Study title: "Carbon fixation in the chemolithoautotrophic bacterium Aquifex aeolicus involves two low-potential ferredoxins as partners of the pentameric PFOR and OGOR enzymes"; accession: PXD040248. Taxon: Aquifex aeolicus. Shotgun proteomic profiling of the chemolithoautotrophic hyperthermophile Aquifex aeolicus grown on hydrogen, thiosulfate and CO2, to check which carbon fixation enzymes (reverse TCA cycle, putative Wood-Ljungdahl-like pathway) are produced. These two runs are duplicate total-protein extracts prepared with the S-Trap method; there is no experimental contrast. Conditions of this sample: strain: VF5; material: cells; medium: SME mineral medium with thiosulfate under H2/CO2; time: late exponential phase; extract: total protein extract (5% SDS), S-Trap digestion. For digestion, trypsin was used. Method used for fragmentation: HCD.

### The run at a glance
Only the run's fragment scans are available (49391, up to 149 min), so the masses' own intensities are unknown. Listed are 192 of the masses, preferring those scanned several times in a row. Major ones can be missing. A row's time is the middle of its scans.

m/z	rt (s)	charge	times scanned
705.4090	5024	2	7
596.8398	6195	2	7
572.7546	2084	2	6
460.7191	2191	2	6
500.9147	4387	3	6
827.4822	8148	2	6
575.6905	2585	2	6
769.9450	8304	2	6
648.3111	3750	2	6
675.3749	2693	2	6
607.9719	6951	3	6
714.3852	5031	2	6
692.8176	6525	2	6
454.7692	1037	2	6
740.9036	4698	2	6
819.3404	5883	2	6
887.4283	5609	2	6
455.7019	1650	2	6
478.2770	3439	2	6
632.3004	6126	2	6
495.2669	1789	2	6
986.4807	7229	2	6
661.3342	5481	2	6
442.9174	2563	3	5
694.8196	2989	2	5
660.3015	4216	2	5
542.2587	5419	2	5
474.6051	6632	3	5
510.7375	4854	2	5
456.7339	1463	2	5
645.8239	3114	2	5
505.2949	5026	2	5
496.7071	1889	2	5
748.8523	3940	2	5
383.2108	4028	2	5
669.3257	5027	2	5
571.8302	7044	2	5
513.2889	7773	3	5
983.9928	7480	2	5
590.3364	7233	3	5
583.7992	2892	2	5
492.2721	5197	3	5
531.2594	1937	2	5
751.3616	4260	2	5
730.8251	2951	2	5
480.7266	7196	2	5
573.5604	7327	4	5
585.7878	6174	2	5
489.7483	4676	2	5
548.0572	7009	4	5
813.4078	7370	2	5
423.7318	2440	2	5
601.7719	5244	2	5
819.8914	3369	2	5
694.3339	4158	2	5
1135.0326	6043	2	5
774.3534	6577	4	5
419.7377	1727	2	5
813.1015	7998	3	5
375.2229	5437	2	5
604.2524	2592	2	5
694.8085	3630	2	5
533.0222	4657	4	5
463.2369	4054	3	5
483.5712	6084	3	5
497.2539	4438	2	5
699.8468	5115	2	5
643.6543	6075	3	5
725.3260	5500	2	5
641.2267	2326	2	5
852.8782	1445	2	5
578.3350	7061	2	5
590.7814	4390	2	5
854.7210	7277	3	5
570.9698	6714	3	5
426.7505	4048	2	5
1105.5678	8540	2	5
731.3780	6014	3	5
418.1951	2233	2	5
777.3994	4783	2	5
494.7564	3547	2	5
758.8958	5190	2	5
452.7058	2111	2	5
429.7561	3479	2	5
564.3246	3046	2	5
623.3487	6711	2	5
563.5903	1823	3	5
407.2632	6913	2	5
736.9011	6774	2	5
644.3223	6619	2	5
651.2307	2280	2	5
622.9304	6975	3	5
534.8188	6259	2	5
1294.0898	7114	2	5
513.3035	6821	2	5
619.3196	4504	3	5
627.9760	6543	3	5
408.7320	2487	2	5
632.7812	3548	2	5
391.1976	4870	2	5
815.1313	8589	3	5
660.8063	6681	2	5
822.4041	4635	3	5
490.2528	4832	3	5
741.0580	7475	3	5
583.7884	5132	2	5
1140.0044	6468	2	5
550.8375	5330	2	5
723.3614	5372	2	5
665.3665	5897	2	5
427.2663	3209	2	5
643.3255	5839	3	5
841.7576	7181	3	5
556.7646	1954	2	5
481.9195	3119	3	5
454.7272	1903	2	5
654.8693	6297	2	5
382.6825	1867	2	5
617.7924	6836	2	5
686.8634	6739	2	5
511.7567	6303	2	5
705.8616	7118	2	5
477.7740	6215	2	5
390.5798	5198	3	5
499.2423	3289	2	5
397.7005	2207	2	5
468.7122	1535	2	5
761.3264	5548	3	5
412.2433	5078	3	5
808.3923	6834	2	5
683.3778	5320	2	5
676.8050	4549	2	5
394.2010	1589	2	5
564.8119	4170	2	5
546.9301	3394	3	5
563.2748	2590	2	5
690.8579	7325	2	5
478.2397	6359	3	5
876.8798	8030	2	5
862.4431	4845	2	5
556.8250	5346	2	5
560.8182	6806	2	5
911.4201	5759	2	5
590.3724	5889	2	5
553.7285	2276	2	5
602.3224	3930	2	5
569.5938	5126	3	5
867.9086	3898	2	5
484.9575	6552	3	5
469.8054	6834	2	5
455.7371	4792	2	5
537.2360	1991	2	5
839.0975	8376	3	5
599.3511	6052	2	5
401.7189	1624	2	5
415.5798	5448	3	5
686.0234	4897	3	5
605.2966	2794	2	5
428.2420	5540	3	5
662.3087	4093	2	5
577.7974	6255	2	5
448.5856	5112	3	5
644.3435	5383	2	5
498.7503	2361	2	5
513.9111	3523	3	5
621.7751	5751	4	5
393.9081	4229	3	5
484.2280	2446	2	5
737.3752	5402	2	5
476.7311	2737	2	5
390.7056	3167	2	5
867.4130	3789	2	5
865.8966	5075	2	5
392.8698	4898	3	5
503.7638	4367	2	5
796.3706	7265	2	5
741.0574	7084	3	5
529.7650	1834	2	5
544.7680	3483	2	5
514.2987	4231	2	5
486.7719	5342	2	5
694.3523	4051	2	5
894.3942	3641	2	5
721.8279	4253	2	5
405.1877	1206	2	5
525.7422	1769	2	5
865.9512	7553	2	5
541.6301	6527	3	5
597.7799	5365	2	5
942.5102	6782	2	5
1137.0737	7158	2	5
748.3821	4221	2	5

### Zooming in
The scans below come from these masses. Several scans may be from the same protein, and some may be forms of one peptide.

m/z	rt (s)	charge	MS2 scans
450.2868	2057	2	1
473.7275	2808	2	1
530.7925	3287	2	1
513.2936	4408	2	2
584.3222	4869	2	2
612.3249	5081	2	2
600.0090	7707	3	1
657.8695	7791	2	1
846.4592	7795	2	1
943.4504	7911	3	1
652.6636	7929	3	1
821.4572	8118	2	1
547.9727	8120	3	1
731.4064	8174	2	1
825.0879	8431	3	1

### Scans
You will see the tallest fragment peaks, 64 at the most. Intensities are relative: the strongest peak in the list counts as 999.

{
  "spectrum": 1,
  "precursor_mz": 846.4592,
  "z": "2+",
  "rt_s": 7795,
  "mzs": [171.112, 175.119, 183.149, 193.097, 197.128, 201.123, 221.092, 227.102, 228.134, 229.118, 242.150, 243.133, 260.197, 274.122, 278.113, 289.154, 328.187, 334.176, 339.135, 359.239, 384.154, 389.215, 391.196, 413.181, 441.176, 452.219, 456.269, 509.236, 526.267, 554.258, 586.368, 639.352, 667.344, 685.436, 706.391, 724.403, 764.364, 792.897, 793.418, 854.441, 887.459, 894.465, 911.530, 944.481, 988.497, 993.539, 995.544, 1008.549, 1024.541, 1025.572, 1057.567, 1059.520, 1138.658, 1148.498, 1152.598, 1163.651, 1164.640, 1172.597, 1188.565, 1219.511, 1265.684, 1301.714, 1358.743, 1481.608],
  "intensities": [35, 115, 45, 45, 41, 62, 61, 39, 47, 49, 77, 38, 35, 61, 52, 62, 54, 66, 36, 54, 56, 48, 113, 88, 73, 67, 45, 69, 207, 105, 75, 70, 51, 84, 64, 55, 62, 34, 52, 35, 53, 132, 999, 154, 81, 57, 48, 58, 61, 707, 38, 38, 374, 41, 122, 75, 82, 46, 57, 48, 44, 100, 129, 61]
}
Ranked matches:
- LGYGYINPEVNIAIR, probability 0.99
Protein: PUA domain-containing protein (aq_2071, O67850)
Ions assigned: y8 (911.53); y9 (1025.57); y10 (1138.66); a5 (526.27); y12 (1358.74); y1 (175.12); b4 (391.20); b5 (554.26); y11 (1301.71); y6 (685.44); y5 (586.37); internal GYGY (441.18); a6 (639.35); b3 (334.18); internal EV-CO (201.12); b7-NH3 (764.36); internal GY (221.09); y9-NH3 (1008.55); internal YGY (384.15); y3 (359.24); internal GYG (278.11); b6 (667.34); internal EV (229.12); internal IN (228.13); internal GY-CO (193.10); y8(2+) (456.27); internal PE (227.10); b2 (171.11)

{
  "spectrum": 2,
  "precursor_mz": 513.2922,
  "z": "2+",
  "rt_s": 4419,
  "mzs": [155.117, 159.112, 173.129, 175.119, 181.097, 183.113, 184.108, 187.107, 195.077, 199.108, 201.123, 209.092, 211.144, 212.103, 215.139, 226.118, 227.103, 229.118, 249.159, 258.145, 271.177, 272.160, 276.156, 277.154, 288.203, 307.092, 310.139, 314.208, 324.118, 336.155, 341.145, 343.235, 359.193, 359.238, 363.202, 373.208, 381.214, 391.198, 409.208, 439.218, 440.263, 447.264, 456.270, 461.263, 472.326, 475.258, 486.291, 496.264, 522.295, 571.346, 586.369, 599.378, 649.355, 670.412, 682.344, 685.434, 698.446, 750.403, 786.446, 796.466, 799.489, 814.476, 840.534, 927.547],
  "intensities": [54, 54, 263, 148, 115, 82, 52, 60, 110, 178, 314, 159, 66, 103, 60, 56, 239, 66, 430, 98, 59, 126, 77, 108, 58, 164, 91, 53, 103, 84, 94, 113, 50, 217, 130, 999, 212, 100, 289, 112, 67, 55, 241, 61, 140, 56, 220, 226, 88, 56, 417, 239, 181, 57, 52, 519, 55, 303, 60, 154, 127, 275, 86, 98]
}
Against scan 1, this peptide measures about 666.33 Da lighter. Shared peaks include scan 1's y1, y3, y5, y6 and y8(2+). Shifted by that mass: that scan's y10 to 472.33 (y4 here).
Ranked matches:
- NPEVNIAIR, probability 0.99
Protein: PUA domain-containing protein (aq_2071, O67850)
Ions assigned: y6 (685.43); y5 (586.37); y7 (814.48); y8(2+) (456.27); y3 (359.24); y7-H2O (796.47); y1 (175.12); y4 (472.33); b2-NH3 (195.08); b2 (212.10); b3-NH3 (324.12); b3 (341.15); y2-NH3 (271.18); y2 (288.20); y8-H2O(2+) (447.26); a2 (184.11)

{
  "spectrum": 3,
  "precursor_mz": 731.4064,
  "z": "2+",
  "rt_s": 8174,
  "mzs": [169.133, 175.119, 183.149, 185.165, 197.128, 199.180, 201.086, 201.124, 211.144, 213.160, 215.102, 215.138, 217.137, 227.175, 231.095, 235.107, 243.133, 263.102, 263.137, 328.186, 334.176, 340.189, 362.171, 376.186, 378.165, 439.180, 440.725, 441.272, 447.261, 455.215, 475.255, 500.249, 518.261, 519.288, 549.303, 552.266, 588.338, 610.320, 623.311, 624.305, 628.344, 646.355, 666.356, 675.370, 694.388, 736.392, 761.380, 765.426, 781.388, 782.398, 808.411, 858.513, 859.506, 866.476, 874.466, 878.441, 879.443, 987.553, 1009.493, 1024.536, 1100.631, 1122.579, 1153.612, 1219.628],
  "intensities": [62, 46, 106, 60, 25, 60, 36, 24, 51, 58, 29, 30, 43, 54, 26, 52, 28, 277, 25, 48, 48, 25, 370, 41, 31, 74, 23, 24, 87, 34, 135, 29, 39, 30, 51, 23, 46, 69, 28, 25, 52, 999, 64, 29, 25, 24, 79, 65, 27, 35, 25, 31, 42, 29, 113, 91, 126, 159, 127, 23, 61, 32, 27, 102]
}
Ranked matches:
- FDVIIIDPPSFAK, probability 0.99
Protein: PUA domain-containing protein (aq_2071, O67850)
Ions assigned: y6 (646.36); b3 (362.17); b2 (263.10); y9 (987.55); b4 (475.26); y8 (874.47); a4 (447.26); y7 (761.38); y10 (1100.63); internal II-CO (199.18); internal VI-CO (185.17); internal VI (213.16); internal II (227.18); y6-H2O (628.34); a2 (235.11); y5 (549.30); internal DVI (328.19); a3 (334.18); b5 (588.34); internal PPSFA (500.25); internal DV (215.10); y2-NH3 (201.12); internal DVII (441.27)

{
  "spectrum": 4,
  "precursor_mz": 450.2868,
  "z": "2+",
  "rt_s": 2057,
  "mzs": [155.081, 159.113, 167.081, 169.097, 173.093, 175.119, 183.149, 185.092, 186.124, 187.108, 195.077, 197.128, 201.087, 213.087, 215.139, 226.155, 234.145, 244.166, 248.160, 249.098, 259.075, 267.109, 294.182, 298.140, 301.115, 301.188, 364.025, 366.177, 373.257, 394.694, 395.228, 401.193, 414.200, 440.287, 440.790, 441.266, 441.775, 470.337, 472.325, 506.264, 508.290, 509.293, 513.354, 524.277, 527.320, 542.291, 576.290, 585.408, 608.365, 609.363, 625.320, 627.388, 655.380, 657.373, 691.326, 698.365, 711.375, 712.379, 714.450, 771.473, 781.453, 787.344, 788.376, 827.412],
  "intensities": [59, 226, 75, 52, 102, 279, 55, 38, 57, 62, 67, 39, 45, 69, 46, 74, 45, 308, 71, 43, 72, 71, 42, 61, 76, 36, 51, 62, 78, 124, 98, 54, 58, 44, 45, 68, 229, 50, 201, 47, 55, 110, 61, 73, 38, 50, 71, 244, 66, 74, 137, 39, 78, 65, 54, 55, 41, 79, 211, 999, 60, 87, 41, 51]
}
Ranked matches:
- KGEIVVVR, probability 0.99
Protein: PUA domain-containing protein (aq_2071, O67850)
Ions assigned: y7 (771.47); y1 (175.12); y5 (585.41); precursor-NH3(2+) (441.78); y6 (714.45); y4 (472.33); y3 (373.26); b6-NH3 (609.36); b3-NH3 (298.14); b2 (186.12); b2-NH3 (169.10); b5 (527.32)

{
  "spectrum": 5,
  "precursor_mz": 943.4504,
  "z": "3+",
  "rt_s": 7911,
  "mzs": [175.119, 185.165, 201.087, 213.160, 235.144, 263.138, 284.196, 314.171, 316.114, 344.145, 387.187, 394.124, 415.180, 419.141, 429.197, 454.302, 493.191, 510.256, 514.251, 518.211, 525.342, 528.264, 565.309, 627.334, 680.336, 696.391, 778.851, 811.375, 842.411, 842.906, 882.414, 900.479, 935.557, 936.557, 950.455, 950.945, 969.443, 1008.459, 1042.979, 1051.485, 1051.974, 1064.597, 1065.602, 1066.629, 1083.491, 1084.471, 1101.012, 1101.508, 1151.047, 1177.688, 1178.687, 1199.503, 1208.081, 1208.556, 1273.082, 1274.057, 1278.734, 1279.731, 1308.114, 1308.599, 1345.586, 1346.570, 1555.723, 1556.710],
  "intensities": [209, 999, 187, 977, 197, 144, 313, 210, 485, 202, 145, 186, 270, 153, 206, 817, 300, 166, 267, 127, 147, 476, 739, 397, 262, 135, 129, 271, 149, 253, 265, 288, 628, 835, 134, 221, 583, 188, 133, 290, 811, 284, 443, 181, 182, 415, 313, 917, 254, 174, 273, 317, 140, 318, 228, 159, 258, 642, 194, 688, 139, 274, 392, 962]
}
Ranked matches: unidentified
Part of the spectrum fits: VLAEDVVSDTDKPLFDNSAMDGYAVR, 3+, precursor 943.12. Ions: y1 (175.12); b2 (213.16); b3 (284.20); b5 (528.26); y5 (565.31); b6 (627.33); y6 (680.34); y7 (811.38); y8 (882.41); y9 (969.44); y10 (1083.49); y12 (1345.59); y14 (1555.72)

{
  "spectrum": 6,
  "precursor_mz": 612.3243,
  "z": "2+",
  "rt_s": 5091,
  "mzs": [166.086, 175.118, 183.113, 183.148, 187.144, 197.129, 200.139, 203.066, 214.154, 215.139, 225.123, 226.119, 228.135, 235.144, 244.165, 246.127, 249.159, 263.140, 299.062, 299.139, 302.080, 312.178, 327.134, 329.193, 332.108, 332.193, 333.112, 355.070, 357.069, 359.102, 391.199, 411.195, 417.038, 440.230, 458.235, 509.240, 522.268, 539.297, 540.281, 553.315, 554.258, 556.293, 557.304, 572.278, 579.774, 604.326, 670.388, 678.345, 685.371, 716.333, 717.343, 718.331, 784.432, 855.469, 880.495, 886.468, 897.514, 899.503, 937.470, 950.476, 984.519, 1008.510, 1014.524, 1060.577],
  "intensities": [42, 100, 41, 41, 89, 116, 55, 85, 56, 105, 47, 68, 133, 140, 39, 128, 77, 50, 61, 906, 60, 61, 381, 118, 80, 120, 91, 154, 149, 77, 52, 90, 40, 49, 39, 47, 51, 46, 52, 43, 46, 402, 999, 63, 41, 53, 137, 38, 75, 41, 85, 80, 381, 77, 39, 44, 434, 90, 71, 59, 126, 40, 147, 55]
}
Ranked matches:
- YYINIPQGQK, probability 0.99
Protein: PUA domain-containing protein (aq_2071, O67850)
Ions assigned: y5 (557.30); a2 (299.14); y8 (897.51); b2 (327.13); y7 (784.43); y6 (670.39); internal IN (228.14); y3 (332.19); internal PQGQ (411.20); internal PQ (226.12); y9 (1060.58); internal IN-CO (200.14); internal YIN (391.20); y5-NH3 (540.28); b4 (554.26); y8-NH3 (880.50)

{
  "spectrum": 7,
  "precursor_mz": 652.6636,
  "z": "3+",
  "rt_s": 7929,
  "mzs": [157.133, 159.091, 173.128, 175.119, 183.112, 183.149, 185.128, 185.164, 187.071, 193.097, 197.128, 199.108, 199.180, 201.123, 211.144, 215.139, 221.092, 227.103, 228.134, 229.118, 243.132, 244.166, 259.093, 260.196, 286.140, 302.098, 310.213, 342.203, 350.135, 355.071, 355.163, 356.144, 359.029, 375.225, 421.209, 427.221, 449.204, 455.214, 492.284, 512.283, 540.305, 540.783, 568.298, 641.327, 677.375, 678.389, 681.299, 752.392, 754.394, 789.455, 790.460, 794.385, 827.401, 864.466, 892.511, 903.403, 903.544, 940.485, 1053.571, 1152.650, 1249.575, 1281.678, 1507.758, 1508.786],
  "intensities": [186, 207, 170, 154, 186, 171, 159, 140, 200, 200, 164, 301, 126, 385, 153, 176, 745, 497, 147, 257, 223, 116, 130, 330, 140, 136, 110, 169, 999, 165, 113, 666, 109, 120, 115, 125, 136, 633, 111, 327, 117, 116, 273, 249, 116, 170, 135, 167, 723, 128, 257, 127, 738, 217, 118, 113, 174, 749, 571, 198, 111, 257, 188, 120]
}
Ranked matches:
- YGEVPEEVIIWEHDLK, probability 0.99
Protein: PUA domain-containing protein (aq_2071, O67850)
Ions assigned: b3 (350.14); y7 (940.49); b2 (221.09); y6 (827.40); y12(2+) (754.39); internal PEE (356.14); internal EVPE (455.21); y8 (1053.57); internal PE (227.10); internal EV-CO (201.12); y2 (260.20); y4 (512.28); internal PE-CO (199.11); internal PEEVI (568.30); internal EV (229.12); y10 (1281.68); y5 (641.33); imm(W) (159.09); a2 (193.10); internal GE (187.07); y9 (1152.65); y12 (1507.76); internal EVI (342.20); internal VP (197.13); internal GEV (286.14); b4 (449.20); internal EE (259.09); y3 (375.23); a4 (421.21); b8 (903.40)

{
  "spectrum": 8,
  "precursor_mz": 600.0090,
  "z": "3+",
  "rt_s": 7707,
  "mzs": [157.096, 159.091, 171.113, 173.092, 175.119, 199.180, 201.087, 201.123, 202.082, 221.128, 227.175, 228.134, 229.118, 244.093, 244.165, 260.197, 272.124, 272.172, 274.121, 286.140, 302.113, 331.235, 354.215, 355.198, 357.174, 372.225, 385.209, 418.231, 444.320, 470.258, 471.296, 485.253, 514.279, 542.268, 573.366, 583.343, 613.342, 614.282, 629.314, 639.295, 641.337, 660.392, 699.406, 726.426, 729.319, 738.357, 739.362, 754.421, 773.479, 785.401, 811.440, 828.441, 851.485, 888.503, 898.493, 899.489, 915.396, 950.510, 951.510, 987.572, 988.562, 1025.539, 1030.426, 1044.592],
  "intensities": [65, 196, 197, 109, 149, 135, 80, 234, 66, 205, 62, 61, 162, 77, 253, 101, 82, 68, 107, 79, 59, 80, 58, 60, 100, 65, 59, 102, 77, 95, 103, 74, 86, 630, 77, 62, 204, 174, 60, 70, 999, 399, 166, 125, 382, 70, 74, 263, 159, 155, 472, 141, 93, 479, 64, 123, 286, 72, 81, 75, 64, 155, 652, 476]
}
Ranked matches:
- RAGAGEVIGVDISELALK, probability 0.99
Protein: PUA domain-containing protein (aq_2071, O67850)
Ions assigned: b7 (641.34); b6 (542.27); y8 (888.50); y10 (1044.59); b9 (811.44); y6 (660.39); b8 (754.42); internal IS (201.12); a7 (613.34); internal IG (171.11); internal EV (229.12); y7 (773.48); b11 (1025.54); a8 (726.43); y2 (260.20); internal AGEV (357.17); internal GVD (272.12); y3 (331.24); internal GEV (286.14); y4 (444.32); y5 (573.37); y9 (987.57); internal GV (157.10); internal IGVD (385.21)
Further peaks fit a co-eluting peptide: IINELSDIAEVEVQPK, 3+, precursor 599.66. Ions: b2 (227.18); y2 (244.17); y3 (372.23); b4 (470.26); y4 (471.30); b5 (583.34); y6 (699.41); b7 (785.40); y7 (828.44); b8 (898.49); y8 (899.49)

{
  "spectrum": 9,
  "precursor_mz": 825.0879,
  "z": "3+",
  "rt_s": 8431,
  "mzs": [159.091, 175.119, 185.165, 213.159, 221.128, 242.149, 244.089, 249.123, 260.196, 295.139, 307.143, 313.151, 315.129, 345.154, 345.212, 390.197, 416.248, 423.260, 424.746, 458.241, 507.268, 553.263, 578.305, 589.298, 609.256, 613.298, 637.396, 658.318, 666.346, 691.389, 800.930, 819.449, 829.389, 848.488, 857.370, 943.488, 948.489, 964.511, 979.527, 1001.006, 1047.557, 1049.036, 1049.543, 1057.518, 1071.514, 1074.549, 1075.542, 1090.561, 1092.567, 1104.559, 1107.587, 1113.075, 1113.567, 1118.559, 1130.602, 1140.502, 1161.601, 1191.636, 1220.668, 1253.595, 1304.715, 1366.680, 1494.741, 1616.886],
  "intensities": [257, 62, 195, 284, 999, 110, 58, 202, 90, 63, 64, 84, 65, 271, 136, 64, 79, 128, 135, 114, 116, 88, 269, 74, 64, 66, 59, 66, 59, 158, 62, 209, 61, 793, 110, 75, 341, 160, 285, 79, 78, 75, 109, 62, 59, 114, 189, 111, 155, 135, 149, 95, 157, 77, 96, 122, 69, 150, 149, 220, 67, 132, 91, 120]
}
Ranked matches:
- TFQDLDHPWILQMPNTLYLK, probability 0.99
Protein: PUA domain-containing protein (aq_2071, O67850)
Ions assigned: a2 (221.13); y7 (848.49); y8 (979.53); imm(W) (159.09); b10 (1253.60); b2 (249.12); y18(2+) isotope (1113.57); y9 (1107.59); y10 (1220.67); y7(2+) (424.75); y18-NH3(2+) (1104.56); b11 (1366.68); y3 (423.26); b9 (1140.50); y13 (1616.89); y9-NH3 (1090.56); b7 (857.37); internal LQ (242.15); y17(2+) isotope (1049.54); y18(2+) (1113.08); b12 (1494.74); y2 (260.20); internal PNT (313.15); y17(2+) (1049.04); internal PNTLY (589.30); internal PNT-H2O (295.14); a7 (829.39); y5 (637.40)
Further peaks fit a co-eluting peptide: TGWLVQGQLLYDQK, 2+, precursor 824.94. Ions: b3 (345.15); y3 (390.20); b4 (458.24); y4 (553.26); y5 (666.35); y8 (964.51); y9 (1092.57); y10 (1191.64); y11 (1304.72)

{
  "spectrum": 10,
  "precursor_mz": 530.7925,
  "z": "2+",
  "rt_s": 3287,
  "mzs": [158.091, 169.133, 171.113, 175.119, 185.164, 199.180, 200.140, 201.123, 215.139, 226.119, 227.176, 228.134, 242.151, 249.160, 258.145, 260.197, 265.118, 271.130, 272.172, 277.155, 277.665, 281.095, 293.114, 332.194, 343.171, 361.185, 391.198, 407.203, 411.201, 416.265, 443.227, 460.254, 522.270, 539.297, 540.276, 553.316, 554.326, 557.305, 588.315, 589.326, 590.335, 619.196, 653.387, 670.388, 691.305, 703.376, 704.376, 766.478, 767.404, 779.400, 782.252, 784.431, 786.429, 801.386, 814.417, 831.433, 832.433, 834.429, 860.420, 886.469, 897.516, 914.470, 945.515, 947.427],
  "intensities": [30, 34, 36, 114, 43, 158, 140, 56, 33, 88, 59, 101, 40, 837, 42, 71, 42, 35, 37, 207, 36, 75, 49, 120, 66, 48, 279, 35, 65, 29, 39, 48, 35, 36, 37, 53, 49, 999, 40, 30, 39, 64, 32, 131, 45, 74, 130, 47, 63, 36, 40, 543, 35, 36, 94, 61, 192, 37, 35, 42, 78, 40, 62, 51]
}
Compared with scan 6, this peptide measures about 163.06 Da lighter. Shared peaks include that scan's y3, y5, y6, y7 and y8. Shifted by that mass: scan 6's b4 to 391.20 (b3 here).
Ranked matches:
- YINIPQGQK, probability 0.99
Protein: PUA domain-containing protein (aq_2071, O67850)
Ions assigned: y5 (557.31); a2 (249.16); y7 (784.43); b3 (391.20); b2 (277.16); internal IN-CO (200.14); y6 (670.39); y3 (332.19); internal IN (228.13); internal PQ (226.12); y8 (897.52); internal PQGQ (411.20); y7-NH3 (767.40); y4 (460.25); y2-NH3 (258.15); b8 (914.47); y4-NH3 (443.23); y5-NH3 (540.28)

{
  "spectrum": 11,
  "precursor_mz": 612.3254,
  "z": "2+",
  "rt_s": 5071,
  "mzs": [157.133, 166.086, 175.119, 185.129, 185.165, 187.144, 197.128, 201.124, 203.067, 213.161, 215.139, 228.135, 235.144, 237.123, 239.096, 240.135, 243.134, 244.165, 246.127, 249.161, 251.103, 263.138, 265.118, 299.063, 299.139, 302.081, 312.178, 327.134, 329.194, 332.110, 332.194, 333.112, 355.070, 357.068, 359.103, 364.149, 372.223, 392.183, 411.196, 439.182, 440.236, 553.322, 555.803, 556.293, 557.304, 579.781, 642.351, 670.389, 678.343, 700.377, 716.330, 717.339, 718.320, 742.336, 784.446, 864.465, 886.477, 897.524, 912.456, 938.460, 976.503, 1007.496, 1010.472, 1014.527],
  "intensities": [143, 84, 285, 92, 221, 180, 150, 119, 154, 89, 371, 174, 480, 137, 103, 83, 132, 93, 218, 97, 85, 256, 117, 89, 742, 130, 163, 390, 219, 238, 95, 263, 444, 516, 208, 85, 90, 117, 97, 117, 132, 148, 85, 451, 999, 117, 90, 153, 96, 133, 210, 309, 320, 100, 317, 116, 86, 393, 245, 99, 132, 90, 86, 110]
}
The same precursor as scan 6 and at about the same time. Shared peaks include scan 6's b2, y3, y5, y6 and y8.
Ranked matches:
- YYINIPQGQK, probability 0.98
Protein: PUA domain-containing protein (aq_2071, O67850)
Ions assigned: y5 (557.30); a2 (299.14); y8 (897.52); b2 (327.13); y6 (670.39); y3 (332.19)

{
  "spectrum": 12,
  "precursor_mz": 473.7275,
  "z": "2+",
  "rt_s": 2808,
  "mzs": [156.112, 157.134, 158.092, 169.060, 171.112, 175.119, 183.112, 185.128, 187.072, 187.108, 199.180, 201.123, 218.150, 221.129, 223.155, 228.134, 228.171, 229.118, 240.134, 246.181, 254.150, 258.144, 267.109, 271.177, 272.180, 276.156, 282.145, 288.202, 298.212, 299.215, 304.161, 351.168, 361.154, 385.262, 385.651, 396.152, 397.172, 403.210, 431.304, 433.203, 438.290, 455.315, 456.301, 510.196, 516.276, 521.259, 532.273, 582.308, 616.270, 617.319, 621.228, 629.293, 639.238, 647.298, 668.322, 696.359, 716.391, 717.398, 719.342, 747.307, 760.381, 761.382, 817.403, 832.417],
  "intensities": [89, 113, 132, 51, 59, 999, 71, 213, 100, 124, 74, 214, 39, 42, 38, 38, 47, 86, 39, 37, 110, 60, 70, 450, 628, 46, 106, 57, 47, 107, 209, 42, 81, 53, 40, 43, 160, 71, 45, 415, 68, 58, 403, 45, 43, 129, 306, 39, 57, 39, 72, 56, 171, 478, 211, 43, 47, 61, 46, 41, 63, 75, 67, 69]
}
Ranked matches:
- EGLDVEER, probability 0.99
Protein: PUA domain-containing protein (aq_2071, O67850)
Ions assigned: y1 (175.12); y5 (647.30); y3 (433.20); y4 (532.27); y2 (304.16); b4-H2O (397.17); y1-NH3 (158.09); b3-H2O (282.15); b2 (187.07); y7 (817.40); y6 (760.38); y5-H2O (629.29); b2-H2O (169.06)

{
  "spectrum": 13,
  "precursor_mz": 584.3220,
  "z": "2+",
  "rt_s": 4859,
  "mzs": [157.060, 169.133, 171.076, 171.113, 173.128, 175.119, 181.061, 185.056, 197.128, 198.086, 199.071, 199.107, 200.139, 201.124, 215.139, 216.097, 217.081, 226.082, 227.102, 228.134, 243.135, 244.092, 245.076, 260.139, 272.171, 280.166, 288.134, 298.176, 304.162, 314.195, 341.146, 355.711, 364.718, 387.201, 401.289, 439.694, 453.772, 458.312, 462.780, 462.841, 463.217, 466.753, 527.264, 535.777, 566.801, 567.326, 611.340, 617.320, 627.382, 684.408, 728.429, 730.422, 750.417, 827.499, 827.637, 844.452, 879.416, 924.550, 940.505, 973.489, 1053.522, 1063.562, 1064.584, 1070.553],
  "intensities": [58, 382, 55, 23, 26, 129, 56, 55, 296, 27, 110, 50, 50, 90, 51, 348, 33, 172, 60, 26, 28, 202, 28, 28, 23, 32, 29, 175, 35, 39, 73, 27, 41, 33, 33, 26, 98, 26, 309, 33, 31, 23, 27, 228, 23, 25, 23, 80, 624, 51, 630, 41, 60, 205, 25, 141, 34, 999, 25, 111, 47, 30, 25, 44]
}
Ranked matches:
- NEPVTPELIR, probability 0.99
Protein: PUA domain-containing protein (aq_2071, O67850)
Ions assigned: y8 (924.55); y6 (728.43); y5 (627.38); internal PV-CO (169.13); a2 (216.10); y8(2+) (462.78); internal PV (197.13); y7 (827.50); b2 (244.09); internal PVT (298.18); b2-H2O (226.08); y1 (175.12); y8-H2O(2+) (453.77); internal VT (201.12); b3 (341.15); internal EP (227.10); internal EL-CO (215.14); internal TP (199.11); y6(2+) (364.72); y5(2+) (314.20); y3 (401.29); internal PVT-H2O (280.17); internal EL (243.14); y6-H2O(2+) (355.71); internal VT-CO (173.13); internal TP-CO (171.11)

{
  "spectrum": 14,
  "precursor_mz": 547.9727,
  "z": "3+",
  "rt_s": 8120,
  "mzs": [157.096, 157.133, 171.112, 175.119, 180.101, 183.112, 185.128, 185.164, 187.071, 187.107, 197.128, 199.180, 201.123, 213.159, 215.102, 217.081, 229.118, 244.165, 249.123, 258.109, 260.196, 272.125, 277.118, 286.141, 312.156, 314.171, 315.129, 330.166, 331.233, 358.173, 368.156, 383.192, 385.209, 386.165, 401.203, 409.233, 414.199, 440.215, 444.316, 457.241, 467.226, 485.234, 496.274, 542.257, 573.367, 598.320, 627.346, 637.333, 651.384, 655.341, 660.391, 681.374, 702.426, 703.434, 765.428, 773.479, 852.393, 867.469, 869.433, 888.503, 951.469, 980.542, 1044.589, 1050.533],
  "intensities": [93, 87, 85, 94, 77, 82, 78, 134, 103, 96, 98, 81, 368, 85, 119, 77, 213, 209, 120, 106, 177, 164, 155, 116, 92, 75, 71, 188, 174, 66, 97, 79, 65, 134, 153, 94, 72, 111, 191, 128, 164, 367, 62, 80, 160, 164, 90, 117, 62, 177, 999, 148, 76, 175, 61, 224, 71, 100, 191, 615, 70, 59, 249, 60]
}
Relative to scan 8, this peptide measures about 156.11 Da lighter. The peaks in common include scan 8's y2, y3, y4, y5, y6, y7, y8 and y10. Shifted by that mass: that scan's b6 to 386.17 (b5 here), b7 to 485.23 (b6 here), b8 to 598.32 (b7 here), b9 to 655.34 (b8 here), b11 to 869.43 (b10 here).
Ranked matches:
- AGAGEVIGVDISELALK, probability 0.99
Protein: PUA domain-containing protein (aq_2071, O67850)
Ions assigned: y6 (660.39); y8 (888.50); internal IS (201.12); b6 (485.23); y10 (1044.59); y7 (773.48); internal EV (229.12); b10 (869.43); y4 (444.32); internal ISE (330.17); y2 (260.20); b8 (655.34); y3 (331.23); internal GVD (272.13); b7 (598.32); b6-H2O (467.23); y5 (573.37); internal SELA (401.20); b5 (386.17); internal VI-CO (185.16); a6 (457.24); internal VD (215.10); b8-H2O (637.33); internal GEV (286.14); internal AGE (258.11); internal GE (187.07); b5-H2O (368.16); internal VD-CO (187.11); internal GV (157.10); internal ISE-H2O (312.16); a8 (627.35); internal LA-CO (157.13); internal VI (213.16); internal IG (171.11); internal IS-H2O (183.11); internal LA (185.13); internal SE (217.08); internal ELA (314.17); internal GAGE (315.13); a5 (358.17); internal IGVD (385.21)

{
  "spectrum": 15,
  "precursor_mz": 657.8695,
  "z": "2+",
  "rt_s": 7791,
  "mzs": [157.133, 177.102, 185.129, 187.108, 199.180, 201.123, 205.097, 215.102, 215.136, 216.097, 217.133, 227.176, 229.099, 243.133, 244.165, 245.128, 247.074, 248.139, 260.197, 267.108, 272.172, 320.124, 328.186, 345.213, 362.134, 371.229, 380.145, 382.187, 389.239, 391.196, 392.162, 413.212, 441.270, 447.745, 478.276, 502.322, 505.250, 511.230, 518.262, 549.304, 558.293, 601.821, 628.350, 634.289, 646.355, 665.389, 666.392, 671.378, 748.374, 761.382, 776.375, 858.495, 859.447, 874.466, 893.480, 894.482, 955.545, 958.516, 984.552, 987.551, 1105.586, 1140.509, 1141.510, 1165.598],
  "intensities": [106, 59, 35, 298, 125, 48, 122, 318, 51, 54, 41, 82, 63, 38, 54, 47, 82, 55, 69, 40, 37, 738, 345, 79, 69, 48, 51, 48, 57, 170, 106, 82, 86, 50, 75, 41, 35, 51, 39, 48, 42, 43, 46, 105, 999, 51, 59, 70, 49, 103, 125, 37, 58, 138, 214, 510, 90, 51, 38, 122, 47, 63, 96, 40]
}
Against scan 3, this peptide measures about 147.07 Da lighter. Recurring here: that scan's y5, y6, y7, y8 and y9. Moved by the same mass: scan 3's b3 to 215.10 (b2 here), b4 to 328.19 (b3 here), b5 to 441.27 (b4 here).
Ranked matches:
- DVIIIDPPSFAK, probability 0.99
Protein: PUA domain-containing protein (aq_2071, O67850)
Ions assigned: y6 (646.36); b3 (328.19); b2 (215.10); a2 (187.11); y8 (874.47); y9 (987.55); y7 (761.38); b4 (441.27); y2-NH3 (201.12); y5 (549.30); y6-H2O (628.35)

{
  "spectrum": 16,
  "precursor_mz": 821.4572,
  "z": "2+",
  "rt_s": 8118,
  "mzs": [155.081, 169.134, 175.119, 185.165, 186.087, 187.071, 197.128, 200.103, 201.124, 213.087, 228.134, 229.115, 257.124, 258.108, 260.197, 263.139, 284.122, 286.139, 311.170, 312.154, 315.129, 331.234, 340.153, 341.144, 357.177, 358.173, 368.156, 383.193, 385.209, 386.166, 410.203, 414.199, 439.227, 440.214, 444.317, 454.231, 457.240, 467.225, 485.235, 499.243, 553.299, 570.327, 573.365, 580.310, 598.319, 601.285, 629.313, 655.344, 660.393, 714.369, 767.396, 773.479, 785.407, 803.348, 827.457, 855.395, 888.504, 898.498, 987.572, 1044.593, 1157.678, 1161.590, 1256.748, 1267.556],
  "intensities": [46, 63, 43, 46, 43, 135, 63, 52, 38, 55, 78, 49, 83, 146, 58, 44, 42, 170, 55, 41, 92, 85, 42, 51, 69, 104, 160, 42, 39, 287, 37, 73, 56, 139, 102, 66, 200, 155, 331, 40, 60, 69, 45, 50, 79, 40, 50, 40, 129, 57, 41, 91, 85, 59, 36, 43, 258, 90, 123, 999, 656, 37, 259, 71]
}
The same neutral mass as scan 14, in a different charge state and at about the same time. Recurring here: that scan's y2, y3, y4, y5, y6, y7, y8 and y10.
Ranked matches:
- AGAGEVIGVDISELALK, probability 0.99
Protein: PUA domain-containing protein (aq_2071, O67850)
Ions assigned: y10 (1044.59); y11 (1157.68); b6 (485.24); b5 (386.17); y12 (1256.75); y8 (888.50); a6 (457.24); internal GEV (286.14); b5-H2O (368.16); b6-H2O (467.23); internal AGE (258.11); internal GE (187.07); y6 (660.39); y9 (987.57); a5 (358.17); y4 (444.32); internal GAGE (315.13); y7 (773.48); y3 (331.23); b4 (257.12); b7 (598.32); a7 (570.33); internal AGEV (357.18); y2 (260.20); b3 (200.10); b7-H2O (580.31); y5 (573.37); internal GAG (186.09); b8 (655.34); internal IGVD (385.21); internal IS (201.12)

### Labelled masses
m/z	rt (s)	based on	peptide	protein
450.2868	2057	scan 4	KGEIVVVR	PUA domain-containing protein (O67850)
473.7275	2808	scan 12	EGLDVEER	PUA domain-containing protein (O67850)
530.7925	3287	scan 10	YINIPQGQK	PUA domain-containing protein (O67850)
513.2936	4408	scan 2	NPEVNIAIR	PUA domain-containing protein (O67850)
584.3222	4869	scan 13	NEPVTPELIR	PUA domain-containing protein (O67850)
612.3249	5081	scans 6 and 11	YYINIPQGQK	PUA domain-containing protein (O67850)
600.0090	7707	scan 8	RAGAGEVIGVDISELALK	PUA domain-containing protein (O67850)
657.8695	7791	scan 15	DVIIIDPPSFAK	PUA domain-containing protein (O67850)
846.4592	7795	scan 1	LGYGYINPEVNIAIR	PUA domain-containing protein (O67850)
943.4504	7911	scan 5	no label	-
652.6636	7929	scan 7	YGEVPEEVIIWEHDLK	PUA domain-containing protein (O67850)
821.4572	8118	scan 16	AGAGEVIGVDISELALK	PUA domain-containing protein (O67850)
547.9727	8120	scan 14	AGAGEVIGVDISELALK	PUA domain-containing protein (O67850)
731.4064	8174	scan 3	FDVIIIDPPSFAK	PUA domain-containing protein (O67850)
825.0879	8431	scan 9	TFQDLDHPWILQMPNTLYLK	PUA domain-containing protein (O67850)

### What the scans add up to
- Scans 1, 2, 3, 4, 6, 7, 8, 9, 10, 11, 12, 13, 14, 15 and 16: 13 peptides of PUA domain-containing protein (aq_2071, O67850). These scans cover residues 35-42, 49-63, 70-79, 162-169, 172-197, 237-254, 289-301 and 365-384 of its 391 residues.